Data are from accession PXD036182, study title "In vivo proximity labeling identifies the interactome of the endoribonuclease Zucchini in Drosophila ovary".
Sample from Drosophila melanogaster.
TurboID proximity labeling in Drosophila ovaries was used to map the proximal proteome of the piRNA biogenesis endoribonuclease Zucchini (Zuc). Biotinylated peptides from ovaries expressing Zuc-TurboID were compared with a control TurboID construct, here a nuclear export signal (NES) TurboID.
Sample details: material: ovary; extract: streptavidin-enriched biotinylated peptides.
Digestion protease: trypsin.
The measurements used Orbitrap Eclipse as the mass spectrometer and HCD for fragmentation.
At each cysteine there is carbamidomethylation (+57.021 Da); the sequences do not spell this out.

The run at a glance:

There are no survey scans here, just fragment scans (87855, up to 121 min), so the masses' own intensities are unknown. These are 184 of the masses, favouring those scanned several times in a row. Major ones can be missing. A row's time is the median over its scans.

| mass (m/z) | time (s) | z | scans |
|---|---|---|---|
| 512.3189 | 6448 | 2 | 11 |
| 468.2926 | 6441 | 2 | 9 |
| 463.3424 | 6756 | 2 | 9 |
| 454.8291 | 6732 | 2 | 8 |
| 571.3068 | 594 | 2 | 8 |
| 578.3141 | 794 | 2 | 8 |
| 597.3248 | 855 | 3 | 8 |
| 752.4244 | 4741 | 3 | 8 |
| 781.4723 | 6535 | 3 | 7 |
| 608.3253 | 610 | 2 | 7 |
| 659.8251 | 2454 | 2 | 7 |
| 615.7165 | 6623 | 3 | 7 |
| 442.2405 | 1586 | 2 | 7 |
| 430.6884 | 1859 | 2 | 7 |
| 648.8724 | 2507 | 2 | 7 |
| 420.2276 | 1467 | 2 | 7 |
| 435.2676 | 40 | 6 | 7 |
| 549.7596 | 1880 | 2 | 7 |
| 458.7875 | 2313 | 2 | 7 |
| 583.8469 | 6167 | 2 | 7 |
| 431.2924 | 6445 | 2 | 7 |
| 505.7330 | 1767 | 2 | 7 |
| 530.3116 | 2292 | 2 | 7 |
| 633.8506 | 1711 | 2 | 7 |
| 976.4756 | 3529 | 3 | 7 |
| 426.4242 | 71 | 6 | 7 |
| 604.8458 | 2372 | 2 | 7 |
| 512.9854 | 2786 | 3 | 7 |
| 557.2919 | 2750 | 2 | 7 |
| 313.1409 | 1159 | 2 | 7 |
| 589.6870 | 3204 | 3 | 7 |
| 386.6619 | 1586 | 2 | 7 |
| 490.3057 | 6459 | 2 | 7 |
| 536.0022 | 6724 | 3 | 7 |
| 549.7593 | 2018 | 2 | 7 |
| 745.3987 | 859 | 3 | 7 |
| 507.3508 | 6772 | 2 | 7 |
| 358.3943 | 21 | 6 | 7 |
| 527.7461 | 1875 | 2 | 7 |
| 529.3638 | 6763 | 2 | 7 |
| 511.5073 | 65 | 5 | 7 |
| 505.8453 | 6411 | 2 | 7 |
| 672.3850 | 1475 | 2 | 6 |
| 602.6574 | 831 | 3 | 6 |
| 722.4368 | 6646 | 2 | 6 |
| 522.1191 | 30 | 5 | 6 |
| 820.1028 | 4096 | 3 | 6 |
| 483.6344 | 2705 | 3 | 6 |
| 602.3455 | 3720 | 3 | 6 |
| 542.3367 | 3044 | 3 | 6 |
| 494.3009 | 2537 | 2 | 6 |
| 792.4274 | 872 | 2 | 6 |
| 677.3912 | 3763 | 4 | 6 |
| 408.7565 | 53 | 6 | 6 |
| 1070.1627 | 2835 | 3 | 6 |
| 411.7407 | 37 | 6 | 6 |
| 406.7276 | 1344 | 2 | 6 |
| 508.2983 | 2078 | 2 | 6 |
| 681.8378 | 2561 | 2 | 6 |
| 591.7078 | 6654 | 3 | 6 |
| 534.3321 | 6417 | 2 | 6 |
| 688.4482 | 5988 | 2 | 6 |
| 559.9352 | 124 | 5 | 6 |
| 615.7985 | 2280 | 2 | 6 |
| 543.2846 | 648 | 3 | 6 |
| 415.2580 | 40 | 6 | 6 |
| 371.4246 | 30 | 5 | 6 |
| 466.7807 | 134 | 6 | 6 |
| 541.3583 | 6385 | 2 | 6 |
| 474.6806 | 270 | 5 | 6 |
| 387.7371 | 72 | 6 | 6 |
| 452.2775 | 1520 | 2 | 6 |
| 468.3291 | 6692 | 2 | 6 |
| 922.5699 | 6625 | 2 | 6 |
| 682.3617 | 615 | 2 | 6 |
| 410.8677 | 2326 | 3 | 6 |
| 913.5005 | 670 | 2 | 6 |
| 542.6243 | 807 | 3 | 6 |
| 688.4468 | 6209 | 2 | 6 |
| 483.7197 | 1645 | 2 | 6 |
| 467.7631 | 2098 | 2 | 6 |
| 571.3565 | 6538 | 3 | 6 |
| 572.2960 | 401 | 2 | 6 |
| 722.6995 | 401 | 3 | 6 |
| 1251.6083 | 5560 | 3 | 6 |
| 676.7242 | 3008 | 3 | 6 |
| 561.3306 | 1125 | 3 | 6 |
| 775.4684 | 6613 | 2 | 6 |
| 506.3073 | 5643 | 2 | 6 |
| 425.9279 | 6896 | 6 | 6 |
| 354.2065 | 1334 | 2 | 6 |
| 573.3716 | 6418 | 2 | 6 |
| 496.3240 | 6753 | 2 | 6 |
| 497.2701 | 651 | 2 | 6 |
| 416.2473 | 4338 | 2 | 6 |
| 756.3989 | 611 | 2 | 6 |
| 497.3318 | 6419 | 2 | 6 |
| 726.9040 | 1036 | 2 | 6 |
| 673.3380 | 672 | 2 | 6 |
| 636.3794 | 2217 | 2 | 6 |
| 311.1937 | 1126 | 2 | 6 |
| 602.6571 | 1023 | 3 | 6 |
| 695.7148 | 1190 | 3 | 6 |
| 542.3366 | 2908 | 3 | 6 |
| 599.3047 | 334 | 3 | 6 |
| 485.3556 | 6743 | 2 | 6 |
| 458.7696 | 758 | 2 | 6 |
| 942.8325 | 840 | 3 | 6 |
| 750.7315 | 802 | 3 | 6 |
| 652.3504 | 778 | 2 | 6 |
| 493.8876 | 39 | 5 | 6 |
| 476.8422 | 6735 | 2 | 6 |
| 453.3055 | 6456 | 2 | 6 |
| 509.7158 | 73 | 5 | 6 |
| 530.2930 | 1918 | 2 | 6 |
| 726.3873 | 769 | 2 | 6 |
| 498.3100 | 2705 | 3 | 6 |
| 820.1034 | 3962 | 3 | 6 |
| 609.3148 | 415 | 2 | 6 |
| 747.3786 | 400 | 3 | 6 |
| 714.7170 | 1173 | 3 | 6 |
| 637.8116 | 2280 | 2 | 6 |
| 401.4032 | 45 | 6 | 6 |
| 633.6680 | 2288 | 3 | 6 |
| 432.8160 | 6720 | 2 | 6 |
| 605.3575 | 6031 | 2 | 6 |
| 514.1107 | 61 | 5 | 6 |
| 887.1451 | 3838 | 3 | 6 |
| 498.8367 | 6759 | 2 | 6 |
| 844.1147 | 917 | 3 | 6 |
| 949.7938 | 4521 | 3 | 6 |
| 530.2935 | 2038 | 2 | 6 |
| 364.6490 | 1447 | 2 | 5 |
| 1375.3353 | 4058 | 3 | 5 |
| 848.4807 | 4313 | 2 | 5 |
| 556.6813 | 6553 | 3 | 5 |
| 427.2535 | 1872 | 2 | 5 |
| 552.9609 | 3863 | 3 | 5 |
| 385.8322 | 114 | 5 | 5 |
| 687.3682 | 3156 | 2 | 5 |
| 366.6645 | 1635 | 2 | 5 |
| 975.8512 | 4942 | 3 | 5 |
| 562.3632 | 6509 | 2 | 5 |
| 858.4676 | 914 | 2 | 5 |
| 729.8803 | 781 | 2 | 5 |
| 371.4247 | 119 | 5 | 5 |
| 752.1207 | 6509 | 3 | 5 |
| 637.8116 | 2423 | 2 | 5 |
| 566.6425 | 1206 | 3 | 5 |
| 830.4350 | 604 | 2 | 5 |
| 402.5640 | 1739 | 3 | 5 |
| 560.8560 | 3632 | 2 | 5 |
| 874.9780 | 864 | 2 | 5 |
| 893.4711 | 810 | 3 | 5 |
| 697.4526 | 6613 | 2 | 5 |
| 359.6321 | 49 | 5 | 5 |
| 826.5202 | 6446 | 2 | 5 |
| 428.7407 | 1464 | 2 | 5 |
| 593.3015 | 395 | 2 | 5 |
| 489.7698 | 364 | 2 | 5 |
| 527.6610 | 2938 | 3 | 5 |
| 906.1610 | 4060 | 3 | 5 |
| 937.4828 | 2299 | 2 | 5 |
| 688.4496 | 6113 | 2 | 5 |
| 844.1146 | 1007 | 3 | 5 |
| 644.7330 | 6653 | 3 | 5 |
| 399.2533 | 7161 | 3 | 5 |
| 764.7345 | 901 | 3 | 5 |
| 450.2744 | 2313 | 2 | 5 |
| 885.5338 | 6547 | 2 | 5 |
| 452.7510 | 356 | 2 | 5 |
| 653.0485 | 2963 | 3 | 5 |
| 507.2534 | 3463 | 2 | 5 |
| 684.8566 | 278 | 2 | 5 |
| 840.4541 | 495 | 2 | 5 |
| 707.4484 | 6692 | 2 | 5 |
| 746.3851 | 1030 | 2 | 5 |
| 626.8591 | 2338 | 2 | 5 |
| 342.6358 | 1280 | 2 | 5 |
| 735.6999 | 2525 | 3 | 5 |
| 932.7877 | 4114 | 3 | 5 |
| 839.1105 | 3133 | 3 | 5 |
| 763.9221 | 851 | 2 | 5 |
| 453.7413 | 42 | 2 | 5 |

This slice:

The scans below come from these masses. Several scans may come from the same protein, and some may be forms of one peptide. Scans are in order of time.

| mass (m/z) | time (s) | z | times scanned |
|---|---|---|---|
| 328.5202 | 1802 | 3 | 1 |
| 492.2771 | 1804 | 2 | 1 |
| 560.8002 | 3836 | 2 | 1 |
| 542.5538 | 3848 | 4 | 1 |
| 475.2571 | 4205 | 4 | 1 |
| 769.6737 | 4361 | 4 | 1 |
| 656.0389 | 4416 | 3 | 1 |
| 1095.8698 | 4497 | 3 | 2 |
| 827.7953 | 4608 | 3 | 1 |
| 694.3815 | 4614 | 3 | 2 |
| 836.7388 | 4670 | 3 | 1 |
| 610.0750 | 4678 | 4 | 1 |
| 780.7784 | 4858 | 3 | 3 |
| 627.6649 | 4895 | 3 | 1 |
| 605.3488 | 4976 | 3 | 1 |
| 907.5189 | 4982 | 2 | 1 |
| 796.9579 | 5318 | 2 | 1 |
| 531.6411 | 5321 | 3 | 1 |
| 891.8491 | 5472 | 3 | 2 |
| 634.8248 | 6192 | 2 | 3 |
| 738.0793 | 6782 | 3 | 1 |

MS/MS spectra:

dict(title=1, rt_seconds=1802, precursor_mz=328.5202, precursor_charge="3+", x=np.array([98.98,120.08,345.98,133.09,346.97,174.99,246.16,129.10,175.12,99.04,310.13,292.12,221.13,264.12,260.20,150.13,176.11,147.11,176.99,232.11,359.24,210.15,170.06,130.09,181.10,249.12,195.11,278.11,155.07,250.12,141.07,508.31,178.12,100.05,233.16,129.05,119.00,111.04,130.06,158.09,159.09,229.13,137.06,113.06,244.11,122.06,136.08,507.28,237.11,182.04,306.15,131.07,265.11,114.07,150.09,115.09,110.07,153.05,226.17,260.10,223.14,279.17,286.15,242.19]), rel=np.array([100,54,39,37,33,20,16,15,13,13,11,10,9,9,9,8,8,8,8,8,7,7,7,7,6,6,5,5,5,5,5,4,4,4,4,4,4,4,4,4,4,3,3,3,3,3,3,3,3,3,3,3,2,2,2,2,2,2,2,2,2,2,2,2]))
Best match: KYWFIAR, probability 0.80
Source protein: Nucleosome-remodeling factor subunit NURF301 (E(bx), Q9W0T1), if the peptide is right
What each peak is: y1 175.12 | y2 246.16 | y3 359.24 | y1-17 158.09 | y2-17 229.13 | immonium F 120.08 | immonium Y 136.08 | immonium W 159.09

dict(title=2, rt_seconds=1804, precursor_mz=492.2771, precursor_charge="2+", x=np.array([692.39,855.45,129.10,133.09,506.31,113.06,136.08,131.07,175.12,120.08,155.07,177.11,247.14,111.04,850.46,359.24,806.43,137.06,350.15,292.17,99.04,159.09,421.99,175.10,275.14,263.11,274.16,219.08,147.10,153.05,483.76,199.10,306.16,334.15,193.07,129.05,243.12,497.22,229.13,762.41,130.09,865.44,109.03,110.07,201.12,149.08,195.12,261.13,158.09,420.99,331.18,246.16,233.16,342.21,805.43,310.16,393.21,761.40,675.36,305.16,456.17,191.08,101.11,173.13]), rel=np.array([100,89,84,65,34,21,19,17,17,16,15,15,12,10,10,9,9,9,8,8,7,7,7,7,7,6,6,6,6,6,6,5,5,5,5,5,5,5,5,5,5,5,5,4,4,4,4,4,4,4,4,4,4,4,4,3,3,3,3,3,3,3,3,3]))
Best match: KYWFIAR, probability 0.99
Source protein: Nucleosome-remodeling factor subunit NURF301 (E(bx), Q9W0T1)
What each peak is: y1 175.12 | y2 246.16 | y3 359.24 | y4 506.31 | y5 692.39 | y6 855.45 | b2 292.17 | y1-17 158.09 | y2-17 229.13 | y3-17 342.21 | y5-17 675.36 | b2-18 274.16 | b2-17 275.14 | a1 101.11 | p-17(2+) 483.76 | int WF-28 306.16 | int WF 334.15 | int YW 350.15 | int YWF 497.22 | immonium F 120.08 | immonium Y 136.08 | immonium W 159.09

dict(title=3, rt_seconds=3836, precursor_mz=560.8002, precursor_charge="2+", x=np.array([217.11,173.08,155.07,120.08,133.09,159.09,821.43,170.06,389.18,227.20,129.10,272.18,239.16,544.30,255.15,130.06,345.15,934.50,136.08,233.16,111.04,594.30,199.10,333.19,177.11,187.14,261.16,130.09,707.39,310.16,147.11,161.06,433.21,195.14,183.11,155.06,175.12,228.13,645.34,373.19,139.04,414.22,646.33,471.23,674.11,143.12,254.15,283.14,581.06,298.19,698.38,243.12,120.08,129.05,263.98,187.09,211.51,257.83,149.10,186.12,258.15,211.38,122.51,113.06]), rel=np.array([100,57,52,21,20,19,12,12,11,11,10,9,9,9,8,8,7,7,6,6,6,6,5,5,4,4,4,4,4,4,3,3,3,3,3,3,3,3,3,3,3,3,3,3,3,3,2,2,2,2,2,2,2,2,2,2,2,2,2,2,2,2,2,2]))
Best match: WLNLGGFWK, probability 0.99
Source protein: RE31086p (Dmel\CG5664, Q9VP36)
What each peak is: y1 147.11 | y2 333.19 | y5 594.30 | y6 707.39 | y7 821.43 | b3 414.22 | y1-18 129.10 | y1-17 130.09 | a2 272.18 | immonium F 120.08 | immonium W 159.09

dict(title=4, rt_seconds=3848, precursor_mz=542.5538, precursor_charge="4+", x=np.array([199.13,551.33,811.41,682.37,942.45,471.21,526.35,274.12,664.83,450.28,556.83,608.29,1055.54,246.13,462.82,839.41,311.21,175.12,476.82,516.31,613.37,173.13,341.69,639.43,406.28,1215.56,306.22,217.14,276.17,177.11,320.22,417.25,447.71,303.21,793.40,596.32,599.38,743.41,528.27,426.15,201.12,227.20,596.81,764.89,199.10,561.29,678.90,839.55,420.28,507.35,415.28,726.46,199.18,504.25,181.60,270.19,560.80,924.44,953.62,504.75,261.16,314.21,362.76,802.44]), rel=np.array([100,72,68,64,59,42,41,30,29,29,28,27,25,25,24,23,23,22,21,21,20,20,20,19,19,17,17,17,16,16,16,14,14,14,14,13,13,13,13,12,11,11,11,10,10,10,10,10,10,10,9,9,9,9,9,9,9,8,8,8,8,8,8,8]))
Best match: LRQKISLLCLMEMTFKR, probability 0.99
Source protein: 26S proteasome non-ATPase regulatory subunit 13 (Rpn9, Q7KMP8)
What each peak is: y1 175.12 | y2 303.21 | y3 450.28 | y4 551.33 | y4(2+) 276.17 | y5 682.37 | y5(2+) 341.69 | y6 811.41 | y7 942.45 | y8 1055.54 | y8(2+) 528.27 | y9 1215.56 | y9(2+) 608.29 | y10(2+) 664.83 | y12(2+) 764.89 | b2 270.19 | b4 526.35 | b5 639.43 | b5(2+) 320.22 | b6 726.46 | b7 839.55 | b7(2+) 420.28 | b8(2+) 476.82 | b9(2+) 556.83 | b10(2+) 613.37 | b12(2+) 743.41 | y6-18 793.40 | y7-18 924.44 | b5-18(2+) 311.21 | int IS-28 173.13 | int IS 201.12 | int LC-28 246.13 | int LC 274.12 | int ISL 314.21

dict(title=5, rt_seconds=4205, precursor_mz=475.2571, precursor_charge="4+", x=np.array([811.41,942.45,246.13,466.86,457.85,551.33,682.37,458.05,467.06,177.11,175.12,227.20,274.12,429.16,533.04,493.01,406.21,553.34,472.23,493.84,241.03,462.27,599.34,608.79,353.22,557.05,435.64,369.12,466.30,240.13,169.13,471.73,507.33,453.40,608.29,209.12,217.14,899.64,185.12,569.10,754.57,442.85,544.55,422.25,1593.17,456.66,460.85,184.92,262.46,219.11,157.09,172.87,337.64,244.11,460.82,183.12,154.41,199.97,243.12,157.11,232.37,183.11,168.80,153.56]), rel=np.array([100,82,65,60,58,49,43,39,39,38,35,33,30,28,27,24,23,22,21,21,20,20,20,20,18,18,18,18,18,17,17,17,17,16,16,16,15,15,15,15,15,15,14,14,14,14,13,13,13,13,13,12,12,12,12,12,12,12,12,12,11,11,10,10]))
Compared with scan 4, the neutral mass is about 269.19 Da lighter. Shared peaks include that scan's y1, y4, y5, y6, y7 and y9(2+). Moved by the same mass, divided by the ion's charge: that scan's b9(2+) to 422.25 (b7(2+) here).
Best match: QKISLLCLMEMTFKR, probability 0.99
Source protein: 26S proteasome non-ATPase regulatory subunit 13 (Rpn9, Q7KMP8)
What each peak is: y1 175.12 | y4 551.33 | y5 682.37 | y6 811.41 | y6(2+) 406.21 | y7 942.45 | y7(2+) 471.73 | y9(2+) 608.29 | b7(2+) 422.25 | y1-18 157.11 | b2-17 240.13 | b3-17 353.22 | b3-17(2+) 177.11 | b5-17 553.34 | y9(2+) isotope 608.79

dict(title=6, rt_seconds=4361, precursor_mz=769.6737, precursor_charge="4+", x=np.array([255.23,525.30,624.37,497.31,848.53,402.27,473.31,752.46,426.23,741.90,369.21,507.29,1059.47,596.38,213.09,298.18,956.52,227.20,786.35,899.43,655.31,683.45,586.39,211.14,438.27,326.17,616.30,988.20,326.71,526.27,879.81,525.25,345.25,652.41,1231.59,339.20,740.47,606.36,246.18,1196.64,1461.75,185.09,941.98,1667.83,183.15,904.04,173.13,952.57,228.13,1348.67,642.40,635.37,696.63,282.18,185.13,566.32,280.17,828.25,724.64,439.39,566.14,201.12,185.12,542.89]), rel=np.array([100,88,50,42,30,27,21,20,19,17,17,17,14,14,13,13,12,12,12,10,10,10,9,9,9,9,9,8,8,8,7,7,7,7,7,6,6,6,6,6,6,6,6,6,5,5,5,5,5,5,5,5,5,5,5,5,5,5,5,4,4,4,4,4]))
Best match: IPDLAAQEVKLRQKISLLCLMEMTFK, probability 0.90
Source protein: 26S proteasome non-ATPase regulatory subunit 13 (Rpn9, Q7KMP8)
What each peak is: y4 526.27 | y5 655.31 | y6 786.35 | y7 899.43 | y8 1059.47 | y22(3+) 879.81 | y25(3+) 988.20 | b2 211.14 | b3 326.17 | b17(2+) 952.57 | a2 183.15 | a3 298.18

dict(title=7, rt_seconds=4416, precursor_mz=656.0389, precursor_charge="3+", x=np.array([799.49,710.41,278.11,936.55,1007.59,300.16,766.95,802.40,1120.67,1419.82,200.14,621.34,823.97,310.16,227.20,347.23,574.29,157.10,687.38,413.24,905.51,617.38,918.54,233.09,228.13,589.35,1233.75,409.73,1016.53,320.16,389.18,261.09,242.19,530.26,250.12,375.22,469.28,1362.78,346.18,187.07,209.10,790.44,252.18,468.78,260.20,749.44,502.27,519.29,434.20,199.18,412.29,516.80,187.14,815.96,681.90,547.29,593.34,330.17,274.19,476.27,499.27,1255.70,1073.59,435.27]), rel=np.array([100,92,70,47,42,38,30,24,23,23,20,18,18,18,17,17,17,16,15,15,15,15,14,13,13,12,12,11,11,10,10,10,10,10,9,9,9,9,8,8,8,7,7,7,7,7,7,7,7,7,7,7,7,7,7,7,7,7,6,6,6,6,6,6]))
Best match: GVYNIGELLAHPILESLK, probability 0.99
Source protein: 26S proteasome non-ATPase regulatory subunit 13 (Rpn9, Q7KMP8)
What each peak is: y2 260.20 | y3 347.23 | y4 476.27 | y5 589.35 | y7 799.49 | y8 936.55 | y8(2+) 468.78 | y9 1007.59 | y10 1120.67 | y11 1233.75 | y11(2+) 617.38 | y12(2+) 681.90 | y13 1419.82 | y13(2+) 710.41 | y14(2+) 766.95 | y15(2+) 823.97 | y16(2+) 905.51 | b2 157.10 | b3 320.16 | b4 434.20 | b5 547.29 | y2-18 242.19 | y8-18 918.54 | b5-17 530.26 | a5 519.29 | int GE 187.07 | int NI-28 200.14 | int AH 209.10 | int NI 228.13 | int YN-28 250.12 | int YN 278.11 | int IGE 300.16 | int LES 330.17 | int IGEL 413.24 | int LLAH 435.27 | y8(2+) isotope 469.28

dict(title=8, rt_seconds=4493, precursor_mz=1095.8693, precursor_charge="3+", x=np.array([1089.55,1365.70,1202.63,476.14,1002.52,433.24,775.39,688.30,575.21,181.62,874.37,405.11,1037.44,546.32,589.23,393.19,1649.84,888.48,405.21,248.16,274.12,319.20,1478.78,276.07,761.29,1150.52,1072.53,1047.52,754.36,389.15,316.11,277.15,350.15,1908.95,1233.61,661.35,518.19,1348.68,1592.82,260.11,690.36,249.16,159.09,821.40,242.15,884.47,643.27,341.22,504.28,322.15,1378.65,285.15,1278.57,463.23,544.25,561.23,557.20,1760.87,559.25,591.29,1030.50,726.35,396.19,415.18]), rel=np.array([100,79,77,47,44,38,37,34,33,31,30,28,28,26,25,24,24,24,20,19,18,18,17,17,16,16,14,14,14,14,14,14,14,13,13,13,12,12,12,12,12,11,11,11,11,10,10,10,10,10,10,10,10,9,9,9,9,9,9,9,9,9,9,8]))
Best match: ICDEAVWYLQVMQGNLYLSNLNDLNATK, probability 0.99
Source protein: 26S proteasome non-ATPase regulatory subunit 13 (Rpn9, Q7KMP8)
What each peak is: y2 248.16 | y3 319.20 | y4 433.24 | y5 546.32 | y6 661.35 | y7 775.39 | y8 888.48 | y9 1002.52 | y10 1089.55 | y11 1202.63 | y12 1365.70 | y13 1478.78 | y14 1592.82 | y15 1649.84 | y17 1908.95 | b2 274.12 | b3 389.15 | b4 518.19 | b5 589.23 | b6 688.30 | b7 874.37 | b8 1037.44 | b9 1150.52 | b10 1278.57 | y10-17 1072.53 | y12-17 1348.68 | y16-17 1760.87 | a5 561.23 | int LQ 242.15 | int YL-28 249.16 | int MQ 260.11 | int CD 276.07 | int YL 277.15 | int GNL 285.15 | int DEA 316.11 | int WY-28 322.15 | int LQV 341.22 | int WY 350.15 | int CDE 405.11 | int YLQ 405.21 | int DEAV 415.18 | int WYL 463.23 | int CDEA 476.14 | int YLQV 504.28 | int WYLQ 591.29 | immonium W 159.09

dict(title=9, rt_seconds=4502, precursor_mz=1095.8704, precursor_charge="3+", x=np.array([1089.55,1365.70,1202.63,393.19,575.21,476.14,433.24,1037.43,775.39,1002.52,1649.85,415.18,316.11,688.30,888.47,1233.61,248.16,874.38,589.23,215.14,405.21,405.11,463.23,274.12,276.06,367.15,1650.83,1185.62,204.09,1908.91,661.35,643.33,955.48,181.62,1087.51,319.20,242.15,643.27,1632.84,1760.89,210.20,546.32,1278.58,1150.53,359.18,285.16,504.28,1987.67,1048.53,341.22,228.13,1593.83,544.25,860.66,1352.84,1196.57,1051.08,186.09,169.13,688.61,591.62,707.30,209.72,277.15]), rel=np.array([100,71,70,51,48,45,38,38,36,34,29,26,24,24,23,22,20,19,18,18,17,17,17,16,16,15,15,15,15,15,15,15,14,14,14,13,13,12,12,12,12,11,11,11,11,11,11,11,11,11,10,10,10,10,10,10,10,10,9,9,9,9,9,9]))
Same precursor as scan 8 and at about the same time. Shared peaks include that scan's y6, y7, y8, y9, y10, y11, y12 and y15.
Best match: ICDEAVWYLQVMQGNLYLSNLNDLNATK, probability 0.99
Source protein: 26S proteasome non-ATPase regulatory subunit 13 (Rpn9, Q7KMP8)
What each peak is: y2 248.16 | y3 319.20 | y4 433.24 | y5 546.32 | y6 661.35 | y7 775.39 | y8 888.47 | y9 1002.52 | y10 1089.55 | y11 1202.63 | y12 1365.70 | y15 1649.85 | b2 274.12 | b5 589.23 | b6 688.30 | b7 874.38 | b8 1037.43 | b9 1150.53 | b10 1278.58 | y11-17 1185.62 | y15-17 1632.84 | y16-17 1760.89 | int QG 186.09 | int QV 228.13 | int LQ 242.15 | int CD 276.06 | int YL 277.15 | int GNL 285.16 | int DEA 316.11 | int LQV 341.22 | int QVM 359.18 | int CDE 405.11 | int YLQ 405.21 | int DEAV 415.18 | int WYL 463.23 | int CDEA 476.14 | int YLQV 504.28

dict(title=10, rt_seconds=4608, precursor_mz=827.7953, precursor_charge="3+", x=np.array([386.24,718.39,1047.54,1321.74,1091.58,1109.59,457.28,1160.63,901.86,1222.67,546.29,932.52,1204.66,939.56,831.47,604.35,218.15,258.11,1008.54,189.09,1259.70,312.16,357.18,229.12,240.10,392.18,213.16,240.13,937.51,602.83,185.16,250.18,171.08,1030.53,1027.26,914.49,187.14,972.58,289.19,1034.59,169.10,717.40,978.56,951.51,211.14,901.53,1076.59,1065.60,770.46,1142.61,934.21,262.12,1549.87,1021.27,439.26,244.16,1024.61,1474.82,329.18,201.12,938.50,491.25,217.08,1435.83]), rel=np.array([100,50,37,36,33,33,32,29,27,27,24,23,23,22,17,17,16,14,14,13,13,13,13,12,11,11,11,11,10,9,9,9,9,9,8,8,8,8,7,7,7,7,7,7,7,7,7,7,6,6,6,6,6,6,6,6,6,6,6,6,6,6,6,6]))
Best match: STSVAQLLHATIVLDTINFAPAAK, probability 0.99
Source protein: EG:152A3.5 protein (Fbgn0003116;pn protein) (pn, O18399)
What each peak is: y2 218.15 | y3 289.19 | y4 386.24 | y5 457.28 | y6 604.35 | y7 718.39 | y8 831.47 | y9 932.52 | y10 1047.54 | y11 1160.63 | y12 1259.70 | b2 189.09 | b9 937.51 | b10 1008.54 | b11 1109.59 | b12 1222.67 | b13 1321.74 | b15 1549.87 | y2-17 201.12 | y11-18 1142.61 | b2-18 171.08 | b3-18 258.11 | b4-18 357.18 | b11-18 1091.58 | b11-18(2+) 546.29 | b12-18 1204.66 | b12-18(2+) 602.83 | int AP 169.10 | int IV-28 185.16 | int IV 213.16 | int DT 217.08 | int LD 229.12 | int APA 240.13 | int NF 262.12 | int TIN 329.18

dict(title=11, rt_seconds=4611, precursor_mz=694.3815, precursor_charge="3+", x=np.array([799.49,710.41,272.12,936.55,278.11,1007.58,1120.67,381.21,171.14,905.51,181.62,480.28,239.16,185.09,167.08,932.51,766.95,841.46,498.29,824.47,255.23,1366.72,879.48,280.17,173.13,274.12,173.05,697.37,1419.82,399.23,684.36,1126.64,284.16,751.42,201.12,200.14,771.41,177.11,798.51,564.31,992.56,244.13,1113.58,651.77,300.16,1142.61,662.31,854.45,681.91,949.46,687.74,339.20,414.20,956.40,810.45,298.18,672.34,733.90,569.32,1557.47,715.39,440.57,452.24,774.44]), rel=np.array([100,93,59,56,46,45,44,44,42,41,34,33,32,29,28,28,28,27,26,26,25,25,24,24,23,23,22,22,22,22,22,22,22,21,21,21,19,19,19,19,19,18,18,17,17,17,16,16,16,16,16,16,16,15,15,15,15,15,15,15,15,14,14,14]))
Against scan 7, this peptide measures about 115.03 Da heavier. Recurring here: that scan's y8, y9, y10, y12(2+), y13, y13(2+), y14(2+) and y16(2+). Shifted by that mass: that scan's b2 to 272.12 (b3 here), b5 to 662.31 (b6 here).
Best match: DGVYNIGELLAHPILESLK, probability 0.99
Source protein: 26S proteasome non-ATPase regulatory subunit 13 (Rpn9, Q7KMP8)
What each peak is: y7 799.49 | y8 936.55 | y9 1007.58 | y10 1120.67 | y12(2+) 681.91 | y13 1419.82 | y13(2+) 710.41 | y14(2+) 766.95 | y16(2+) 905.51 | b2 173.05 | b3 272.12 | b6 662.31 | a3 244.13 | int IGE 300.16 | int NIGE 414.20

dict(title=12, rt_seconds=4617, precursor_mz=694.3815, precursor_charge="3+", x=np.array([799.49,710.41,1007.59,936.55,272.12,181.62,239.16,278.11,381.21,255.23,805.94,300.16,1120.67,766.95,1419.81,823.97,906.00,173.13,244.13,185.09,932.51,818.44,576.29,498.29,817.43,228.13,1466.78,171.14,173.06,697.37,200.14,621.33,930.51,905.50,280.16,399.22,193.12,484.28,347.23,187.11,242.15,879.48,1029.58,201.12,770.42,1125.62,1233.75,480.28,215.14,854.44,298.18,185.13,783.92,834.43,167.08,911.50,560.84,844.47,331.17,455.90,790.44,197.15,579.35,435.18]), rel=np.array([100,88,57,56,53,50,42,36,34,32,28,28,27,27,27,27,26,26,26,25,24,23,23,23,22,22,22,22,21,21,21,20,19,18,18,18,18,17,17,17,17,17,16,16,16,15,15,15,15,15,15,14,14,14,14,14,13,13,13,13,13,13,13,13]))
Same precursor as scan 11 and at about the same time. The peaks in common include scan 11's y7, y8, y9, y10, y13, y13(2+), y14(2+) and y16(2+).
Best match: DGVYNIGELLAHPILESLK, probability 0.99
Source protein: 26S proteasome non-ATPase regulatory subunit 13 (Rpn9, Q7KMP8)
What each peak is: y3 347.23 | y7 799.49 | y8 936.55 | y9 1007.59 | y10 1120.67 | y10(2+) 560.84 | y11 1233.75 | y13 1419.81 | y13(2+) 710.41 | y14(2+) 766.95 | y15(2+) 823.97 | y16(2+) 905.50 | b2 173.06 | b3 272.12 | b4 435.18 | a3 244.13 | int IGE 300.16 | y16(2+) isotope 906.00

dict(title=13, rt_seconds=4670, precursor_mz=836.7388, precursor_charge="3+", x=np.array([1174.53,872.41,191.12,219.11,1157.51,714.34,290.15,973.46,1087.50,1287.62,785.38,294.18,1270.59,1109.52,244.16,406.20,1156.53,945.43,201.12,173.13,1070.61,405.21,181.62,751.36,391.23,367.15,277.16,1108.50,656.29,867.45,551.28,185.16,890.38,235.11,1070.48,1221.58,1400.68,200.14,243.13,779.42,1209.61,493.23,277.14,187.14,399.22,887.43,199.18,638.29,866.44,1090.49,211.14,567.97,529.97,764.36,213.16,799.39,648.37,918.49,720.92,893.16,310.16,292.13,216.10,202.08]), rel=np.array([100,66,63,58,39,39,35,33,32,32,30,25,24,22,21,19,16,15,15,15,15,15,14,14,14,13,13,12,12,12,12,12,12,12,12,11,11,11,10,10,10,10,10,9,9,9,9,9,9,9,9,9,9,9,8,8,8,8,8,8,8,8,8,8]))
Best match: AFAYSYLEYLISNTSAYQEFK, probability 0.99
Source protein: Ubiquitin thioesterase otubain-like (CG4968, Q9VL00)
What each peak is: y2 294.18 | y4 551.28 | y5 714.34 | y6 785.38 | y7 872.41 | y8 973.46 | y9 1087.50 | y10 1174.53 | y11 1287.62 | b2 219.11 | b3 290.15 | b8 945.43 | b9 1108.50 | b10 1221.58 | y2-17 277.16 | y3-18 405.21 | y3-17 406.20 | y9-17 1070.48 | y10-18 1156.53 | y10-17 1157.51 | y11-17 1270.59 | b9-18 1090.49 | a2 191.12 | int IS-28 173.13 | int IS 201.12 | int SN 202.08 | int NT 216.10 | int AY 235.11 | int LE 243.13 | int YQ 292.13 | int SYLE 493.23

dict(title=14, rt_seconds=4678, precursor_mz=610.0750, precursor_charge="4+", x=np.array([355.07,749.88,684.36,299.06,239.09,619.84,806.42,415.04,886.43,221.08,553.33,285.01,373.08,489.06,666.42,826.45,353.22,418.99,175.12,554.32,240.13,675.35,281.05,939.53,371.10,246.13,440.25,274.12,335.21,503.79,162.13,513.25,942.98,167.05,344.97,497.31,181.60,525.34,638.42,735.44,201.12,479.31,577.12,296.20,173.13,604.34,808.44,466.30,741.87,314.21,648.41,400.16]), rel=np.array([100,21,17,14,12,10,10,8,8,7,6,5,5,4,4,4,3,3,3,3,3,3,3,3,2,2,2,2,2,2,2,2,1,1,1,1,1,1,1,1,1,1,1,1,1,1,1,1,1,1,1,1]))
Best match: [-17.0265]-QKISLLCLMEMTFKRSAIER, probability 0.99
Source protein: 26S proteasome non-ATPase regulatory subunit 13 (Rpn9, Q7KMP8)
What each peak is: y1 175.12 | y8(2+) 503.79 | y9(2+) 554.32 | y10(2+) 619.84 | y11(2+) 684.36 | y12(2+) 749.88 | y13(2+) 806.42 | y14(2+) 886.43 | y15(2+) 942.98 | b2 240.13 | b3 353.22 | b4 440.25 | b5 553.33 | b6 666.42 | b7 826.45 | b8 939.53 | y11-18(2+) 675.35 | b3-18 335.21 | b6-18 648.41 | b7-18 808.44 | a5 525.34 | a6 638.42 | int ISL-18 296.20 | int ISL 314.21

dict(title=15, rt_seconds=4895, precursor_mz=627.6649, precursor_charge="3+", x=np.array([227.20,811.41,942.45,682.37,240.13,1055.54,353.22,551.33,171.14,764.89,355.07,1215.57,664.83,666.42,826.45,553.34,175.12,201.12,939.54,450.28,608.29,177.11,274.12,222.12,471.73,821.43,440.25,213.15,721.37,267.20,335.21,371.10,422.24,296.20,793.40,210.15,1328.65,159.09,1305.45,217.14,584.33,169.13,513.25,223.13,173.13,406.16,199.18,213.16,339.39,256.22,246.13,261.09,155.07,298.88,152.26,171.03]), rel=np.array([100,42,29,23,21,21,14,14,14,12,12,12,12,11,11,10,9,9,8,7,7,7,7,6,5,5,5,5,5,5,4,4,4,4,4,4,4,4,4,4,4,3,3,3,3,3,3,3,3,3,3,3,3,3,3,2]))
Relative to scan 5, this peptide measures about 17.03 Da lighter. The peaks in common include scan 5's y1, y4, y5, y6, y7, y7(2+) and y9(2+).
Best match: [-17.0265]-QKISLLCLMEMTFKR, probability 0.99
Source protein: 26S proteasome non-ATPase regulatory subunit 13 (Rpn9, Q7KMP8)
What each peak is: y1 175.12 | y3 450.28 | y4 551.33 | y5 682.37 | y6 811.41 | y7 942.45 | y7(2+) 471.73 | y8 1055.54 | y9 1215.57 | y9(2+) 608.29 | y10 1328.65 | y10(2+) 664.83 | y11(2+) 721.37 | y12(2+) 764.89 | y13(2+) 821.43 | b2 240.13 | b3 353.22 | b3(2+) 177.11 | b4 440.25 | b5 553.34 | b6 666.42 | b7 826.45 | b8 939.54 | y6-18 793.40 | b2-18 222.12 | b3-18 335.21 | b4-18 422.24 | int IS-28 173.13 | int IS 201.12 | int LC-28 246.13 | int ME 261.09 | int LC 274.12

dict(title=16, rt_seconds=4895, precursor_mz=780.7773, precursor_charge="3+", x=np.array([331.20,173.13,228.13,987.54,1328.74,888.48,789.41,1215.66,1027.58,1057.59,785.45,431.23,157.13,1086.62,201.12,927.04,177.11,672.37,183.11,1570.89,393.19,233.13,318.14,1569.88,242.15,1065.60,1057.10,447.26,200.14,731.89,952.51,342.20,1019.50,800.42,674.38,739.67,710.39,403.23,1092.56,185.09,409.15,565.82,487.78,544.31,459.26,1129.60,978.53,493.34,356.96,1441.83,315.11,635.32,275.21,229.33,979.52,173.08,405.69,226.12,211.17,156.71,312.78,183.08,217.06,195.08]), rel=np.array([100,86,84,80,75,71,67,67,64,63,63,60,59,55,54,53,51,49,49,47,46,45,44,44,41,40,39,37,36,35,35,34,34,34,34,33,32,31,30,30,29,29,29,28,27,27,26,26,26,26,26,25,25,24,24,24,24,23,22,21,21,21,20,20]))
Best match: INPYGLIQILEVVVDNIGDKK, probability 0.99
Source protein: 26S proteasome non-ATPase regulatory subunit 13 (Rpn9, Q7KMP8)
What each peak is: y2 275.21 | y4 447.26 | y6 674.38 | y7 789.41 | y8 888.48 | y9 987.54 | y10 1086.62 | y11 1215.66 | y12 1328.74 | y13 1441.83 | y14 1569.88 | y14(2+) 785.45 | y17(2+) 927.04 | y19(2+) 1057.10 | b2 228.13 | a2 200.14 | int PYG 318.14 | int LEV 342.20 | int PYGL 431.23 | int PYGLIQ 672.37 | y19(2+) isotope 1057.59 | y14 isotope 1570.89

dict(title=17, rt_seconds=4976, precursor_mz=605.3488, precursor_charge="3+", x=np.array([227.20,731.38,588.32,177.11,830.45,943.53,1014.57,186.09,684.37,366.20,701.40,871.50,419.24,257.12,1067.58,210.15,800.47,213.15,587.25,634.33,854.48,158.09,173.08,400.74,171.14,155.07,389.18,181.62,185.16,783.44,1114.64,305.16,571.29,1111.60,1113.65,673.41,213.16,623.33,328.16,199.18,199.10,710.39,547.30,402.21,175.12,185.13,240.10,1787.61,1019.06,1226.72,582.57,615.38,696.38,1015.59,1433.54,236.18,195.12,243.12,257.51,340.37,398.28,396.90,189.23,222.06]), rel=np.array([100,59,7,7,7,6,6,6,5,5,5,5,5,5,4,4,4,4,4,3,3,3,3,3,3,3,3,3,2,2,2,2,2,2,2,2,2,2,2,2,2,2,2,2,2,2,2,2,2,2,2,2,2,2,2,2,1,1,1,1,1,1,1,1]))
Best match: NAAAFLLVALVPSQPFR, probability 0.99
Source protein: Ubiquitin carboxyl-terminal hydrolase puf (puf, Q9VC56)
What each peak is: y1 175.12 | y3 419.24 | y4 547.30 | y5 634.33 | y6 731.38 | y6(2+) 366.20 | y7 830.45 | y8 943.53 | y9 1014.57 | y10 1113.65 | y11 1226.72 | b2 186.09 | b3 257.12 | b4 328.16 | b7 701.40 | b8 800.47 | b9 871.50 | y2-17 305.16 | y3-17 402.21 | b3-17 240.10 | b6-17 571.29 | b7-17 684.37 | b8-17 783.44 | b9-17 854.48 | a2 158.09 | a7 673.41 | int AL 185.13 | int LV-28 185.16 | int LV 213.16 | y10 isotope 1114.64

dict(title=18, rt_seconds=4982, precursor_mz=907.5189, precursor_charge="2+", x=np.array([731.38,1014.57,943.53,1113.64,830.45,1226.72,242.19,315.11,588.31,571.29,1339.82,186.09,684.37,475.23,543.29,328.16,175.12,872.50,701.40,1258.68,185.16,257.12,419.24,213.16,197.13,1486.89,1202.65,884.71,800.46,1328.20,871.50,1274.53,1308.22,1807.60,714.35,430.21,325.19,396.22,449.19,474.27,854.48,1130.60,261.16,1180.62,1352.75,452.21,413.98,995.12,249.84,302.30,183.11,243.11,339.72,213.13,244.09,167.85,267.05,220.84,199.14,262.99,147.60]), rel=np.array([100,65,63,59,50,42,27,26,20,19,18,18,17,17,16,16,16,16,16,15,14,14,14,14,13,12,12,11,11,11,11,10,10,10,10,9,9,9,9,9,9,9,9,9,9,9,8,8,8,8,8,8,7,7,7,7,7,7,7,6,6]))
The same neutral mass as scan 17, in a different charge state and at about the same time. The peaks in common include that scan's y1, y3, y6, y7, y8, y9, y10 and y11.
Best match: NAAAFLLVALVPSQPFR, probability 0.99
Source protein: Ubiquitin carboxyl-terminal hydrolase puf (puf, Q9VC56)
What each peak is: y1 175.12 | y3 419.24 | y6 731.38 | y7 830.45 | y8 943.53 | y9 1014.57 | y10 1113.64 | y11 1226.72 | y12 1339.82 | y13 1486.89 | b2 186.09 | b3 257.12 | b4 328.16 | b5 475.23 | b6 588.31 | b7 701.40 | b8 800.46 | b9 871.50 | y6-17 714.35 | b6-17 571.29 | b7-17 684.37 | b9-17 854.48 | int LV-28 185.16 | int VP 197.13 | int LV 213.16 | int FL 261.16

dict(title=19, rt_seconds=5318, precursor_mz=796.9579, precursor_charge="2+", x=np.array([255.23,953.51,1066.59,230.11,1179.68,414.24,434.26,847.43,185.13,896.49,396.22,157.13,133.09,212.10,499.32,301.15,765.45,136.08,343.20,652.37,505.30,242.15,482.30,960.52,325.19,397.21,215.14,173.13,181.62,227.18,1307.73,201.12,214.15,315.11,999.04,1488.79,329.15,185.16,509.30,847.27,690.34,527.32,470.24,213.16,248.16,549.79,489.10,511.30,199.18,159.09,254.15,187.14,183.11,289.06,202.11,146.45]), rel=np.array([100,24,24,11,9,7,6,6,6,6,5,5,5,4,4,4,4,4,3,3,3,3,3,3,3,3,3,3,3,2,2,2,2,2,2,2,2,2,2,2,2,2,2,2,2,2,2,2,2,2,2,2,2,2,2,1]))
Best match: LATQIIGMLFASVTK, probability 0.99
Source protein: Ubiquitin carboxyl-terminal hydrolase puf (puf, Q9VC56)
What each peak is: y2 248.16 | y4 434.26 | y5 505.30 | y6 652.37 | y7 765.45 | y8 896.49 | y9 953.51 | y10 1066.59 | y11 1179.68 | y12 1307.73 | b2 185.13 | b4 414.24 | b5 527.32 | b4-18 396.22 | b4-17 397.21 | b5-18 509.30 | a2 157.13 | a5 499.32 | int ATQ 301.15 | int TQI-18 325.19 | int TQI 343.20

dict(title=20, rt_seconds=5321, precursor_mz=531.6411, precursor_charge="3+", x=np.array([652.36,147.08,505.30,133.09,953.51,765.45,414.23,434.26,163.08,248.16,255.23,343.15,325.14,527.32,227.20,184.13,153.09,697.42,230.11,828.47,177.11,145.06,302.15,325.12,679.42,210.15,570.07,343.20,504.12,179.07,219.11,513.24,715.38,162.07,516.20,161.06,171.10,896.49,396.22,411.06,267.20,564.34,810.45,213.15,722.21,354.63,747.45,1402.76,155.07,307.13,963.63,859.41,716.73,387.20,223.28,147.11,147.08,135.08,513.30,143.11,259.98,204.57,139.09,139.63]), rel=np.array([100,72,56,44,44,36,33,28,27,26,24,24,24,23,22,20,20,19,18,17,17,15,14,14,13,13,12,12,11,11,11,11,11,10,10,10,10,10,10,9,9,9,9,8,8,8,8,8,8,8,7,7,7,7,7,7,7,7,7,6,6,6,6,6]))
Same neutral mass as scan 19, in a different charge state and at about the same time. Shared peaks include that scan's b5, y2, y4, y5, y6, y7, y8 and y9.
Best match: LATQIIGMLFASVTK, probability 0.99
Source protein: Ubiquitin carboxyl-terminal hydrolase puf (puf, Q9VC56)
What each peak is: y1 147.11 | y2 248.16 | y4 434.26 | y5 505.30 | y6 652.36 | y7 765.45 | y8 896.49 | y9 953.51 | b4 414.23 | b5 527.32 | b7 697.42 | b8 828.47 | b4-18 396.22 | b7-18 679.42 | b8-18 810.45 | int FA 219.11 | int TQ 230.11 | int IGM 302.15 | int TQI 343.20

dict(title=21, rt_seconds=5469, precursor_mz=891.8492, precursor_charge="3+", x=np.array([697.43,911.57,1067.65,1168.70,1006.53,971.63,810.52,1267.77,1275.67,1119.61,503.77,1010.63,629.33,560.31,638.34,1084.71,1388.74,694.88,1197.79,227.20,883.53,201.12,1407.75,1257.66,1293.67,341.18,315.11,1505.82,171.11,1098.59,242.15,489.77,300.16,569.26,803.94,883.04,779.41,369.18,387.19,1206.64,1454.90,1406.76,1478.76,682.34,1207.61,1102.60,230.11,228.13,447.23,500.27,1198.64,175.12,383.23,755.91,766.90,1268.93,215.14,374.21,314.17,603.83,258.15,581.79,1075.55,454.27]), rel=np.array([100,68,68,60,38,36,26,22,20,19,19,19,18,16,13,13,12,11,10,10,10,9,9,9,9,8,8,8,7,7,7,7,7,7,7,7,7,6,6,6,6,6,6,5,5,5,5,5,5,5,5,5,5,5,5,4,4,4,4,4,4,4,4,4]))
Best match: ILDNHSVNLISSIVTGVTIPLLAQR, probability 0.99
Source protein: Transmembrane protein 19 (Q6AWL9)
What each peak is: y1 175.12 | y3 374.21 | y6 697.43 | y7 810.52 | y8 911.57 | y9 1010.63 | y10 1067.65 | y11 1168.70 | y12 1267.77 | b7 779.41 | b8(2+) 447.23 | b9 1006.53 | b9(2+) 503.77 | b10 1119.61 | b10(2+) 560.31 | b11 1206.64 | b11(2+) 603.83 | b12 1293.67 | b13 1406.76 | b14 1505.82 | b15(2+) 803.94 | b10-17 1102.60 | b12-18 1275.67 | b12-18(2+) 638.34 | b13-18 1388.74 | b13-18(2+) 694.88 | int IS 201.12 | int TI 215.14 | int NL 228.13 | int VTG 258.15

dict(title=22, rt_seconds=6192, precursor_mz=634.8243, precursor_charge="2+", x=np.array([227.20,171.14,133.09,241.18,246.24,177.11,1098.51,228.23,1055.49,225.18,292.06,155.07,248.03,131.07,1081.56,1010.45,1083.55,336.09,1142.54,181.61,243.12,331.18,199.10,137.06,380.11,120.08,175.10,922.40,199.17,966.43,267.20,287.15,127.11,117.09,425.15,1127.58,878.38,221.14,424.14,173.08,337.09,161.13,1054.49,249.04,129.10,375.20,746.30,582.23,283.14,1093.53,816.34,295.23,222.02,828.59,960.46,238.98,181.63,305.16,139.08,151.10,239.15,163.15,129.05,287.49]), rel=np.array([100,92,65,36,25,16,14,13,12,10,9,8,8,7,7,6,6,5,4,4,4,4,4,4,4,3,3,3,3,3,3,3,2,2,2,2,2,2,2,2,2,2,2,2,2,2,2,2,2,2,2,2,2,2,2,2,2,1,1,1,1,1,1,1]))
Best match: not identified

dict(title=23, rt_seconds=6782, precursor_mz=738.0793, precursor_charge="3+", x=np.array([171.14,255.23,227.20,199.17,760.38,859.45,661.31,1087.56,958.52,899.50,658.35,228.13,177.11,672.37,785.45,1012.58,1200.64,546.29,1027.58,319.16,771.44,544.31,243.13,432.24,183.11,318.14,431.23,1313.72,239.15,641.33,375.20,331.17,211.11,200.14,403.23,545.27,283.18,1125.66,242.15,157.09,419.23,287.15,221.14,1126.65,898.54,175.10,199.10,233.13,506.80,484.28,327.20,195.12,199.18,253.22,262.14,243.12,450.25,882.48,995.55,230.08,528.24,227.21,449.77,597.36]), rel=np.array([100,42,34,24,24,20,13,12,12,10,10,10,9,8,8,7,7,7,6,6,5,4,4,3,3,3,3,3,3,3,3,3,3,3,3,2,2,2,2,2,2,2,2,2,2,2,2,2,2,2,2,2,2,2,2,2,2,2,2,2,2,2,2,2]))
Against scan 16, the neutral mass is about 128.09 Da lighter. Recurring here: that scan's b2. Shifted by that mass: that scan's y4 to 319.16 (y3 here), y6 to 546.29 (y5 here), y7 to 661.31 (y6 here), y8 to 760.38 (y7 here), y9 to 859.45 (y8 here).
Best match: INPYGLIQILEVVVDNIGDK, probability 0.99
Source protein: 26S proteasome non-ATPase regulatory subunit 13 (Rpn9, Q7KMP8)
What each peak is: y2 262.14 | y3 319.16 | y4 432.24 | y5 546.29 | y6 661.31 | y7 760.38 | y8 859.45 | y9 958.52 | y10 1087.56 | y11 1200.64 | y12 1313.72 | b2 228.13 | b5 545.27 | b6 658.35 | b7 771.44 | b8 899.50 | b9 1012.58 | b10 1125.66 | b2-17 211.11 | b5-17 528.24 | b6-17 641.33 | b8-17 882.48 | b9-17 995.55 | a2 200.14 | int PYG 318.14 | int PYGL 431.23 | int QILE 484.28 | int PYGLI 544.31 | int PYGLIQ 672.37

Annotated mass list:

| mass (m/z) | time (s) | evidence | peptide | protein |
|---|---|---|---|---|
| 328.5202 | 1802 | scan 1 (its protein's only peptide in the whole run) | KYWFIAR (uncertain) | E(bx), if the peptide is right (rests on one peptide) |
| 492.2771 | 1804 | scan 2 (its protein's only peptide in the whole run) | KYWFIAR | E(bx) (rests on one peptide) |
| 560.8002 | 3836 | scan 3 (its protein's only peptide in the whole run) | WLNLGGFWK | RE31086p (Q9VP36) (rests on one peptide) |
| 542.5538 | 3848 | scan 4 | LRQKISLLCLMEMTFKR | Rpn9 |
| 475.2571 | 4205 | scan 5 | QKISLLCLMEMTFKR | Rpn9 |
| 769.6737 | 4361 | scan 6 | IPDLAAQEVKLRQKISLLCLMEMTFK | Rpn9 |
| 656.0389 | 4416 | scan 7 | GVYNIGELLAHPILESLK | Rpn9 |
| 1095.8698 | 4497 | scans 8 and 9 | ICDEAVWYLQVMQGNLYLSNLNDLNATK | Rpn9 |
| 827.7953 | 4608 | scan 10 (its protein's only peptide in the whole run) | STSVAQLLHATIVLDTINFAPAAK | EG:152A3.5 protein (Fbgn0003116;pn protein) (O18399) (rests on one peptide) |
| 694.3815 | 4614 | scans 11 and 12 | DGVYNIGELLAHPILESLK | Rpn9 |
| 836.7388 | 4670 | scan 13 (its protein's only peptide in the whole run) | AFAYSYLEYLISNTSAYQEFK | CG4968 (rests on one peptide) |
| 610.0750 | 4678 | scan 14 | [-17.0265]-QKISLLCLMEMTFKRSAIER | Rpn9 |
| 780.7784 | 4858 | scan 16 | INPYGLIQILEVVVDNIGDKK | Rpn9 |
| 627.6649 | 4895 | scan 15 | [-17.0265]-QKISLLCLMEMTFKR | Rpn9 |
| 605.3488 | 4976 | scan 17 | NAAAFLLVALVPSQPFR | puf |
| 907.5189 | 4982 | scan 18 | NAAAFLLVALVPSQPFR | puf |
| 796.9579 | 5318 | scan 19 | LATQIIGMLFASVTK | puf |
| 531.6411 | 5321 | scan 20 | LATQIIGMLFASVTK | puf |
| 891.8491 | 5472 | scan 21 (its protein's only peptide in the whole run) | ILDNHSVNLISSIVTGVTIPLLAQR | Transmembrane protein 19 (Q6AWL9) (rests on one peptide) |
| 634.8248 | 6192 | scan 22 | unassigned | - |
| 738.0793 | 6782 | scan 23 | INPYGLIQILEVVVDNIGDK | Rpn9 |

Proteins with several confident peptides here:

- Scans 4, 5, 6, 7, 8, 9, 11, 12, 14, 15, 16 and 23: 9 peptides of 26S proteasome non-ATPase regulatory subunit 13 (Rpn9, Q7KMP8). These scans cover residues 76-96, 111-138, 213-231 and 263-294 of its 382 residues.
- Scans 17, 18, 19 and 20: 2 peptides of Ubiquitin carboxyl-terminal hydrolase puf (puf, Q9VC56). These scans cover residues 2855-2869 and 2956-2972 of its 3912 residues.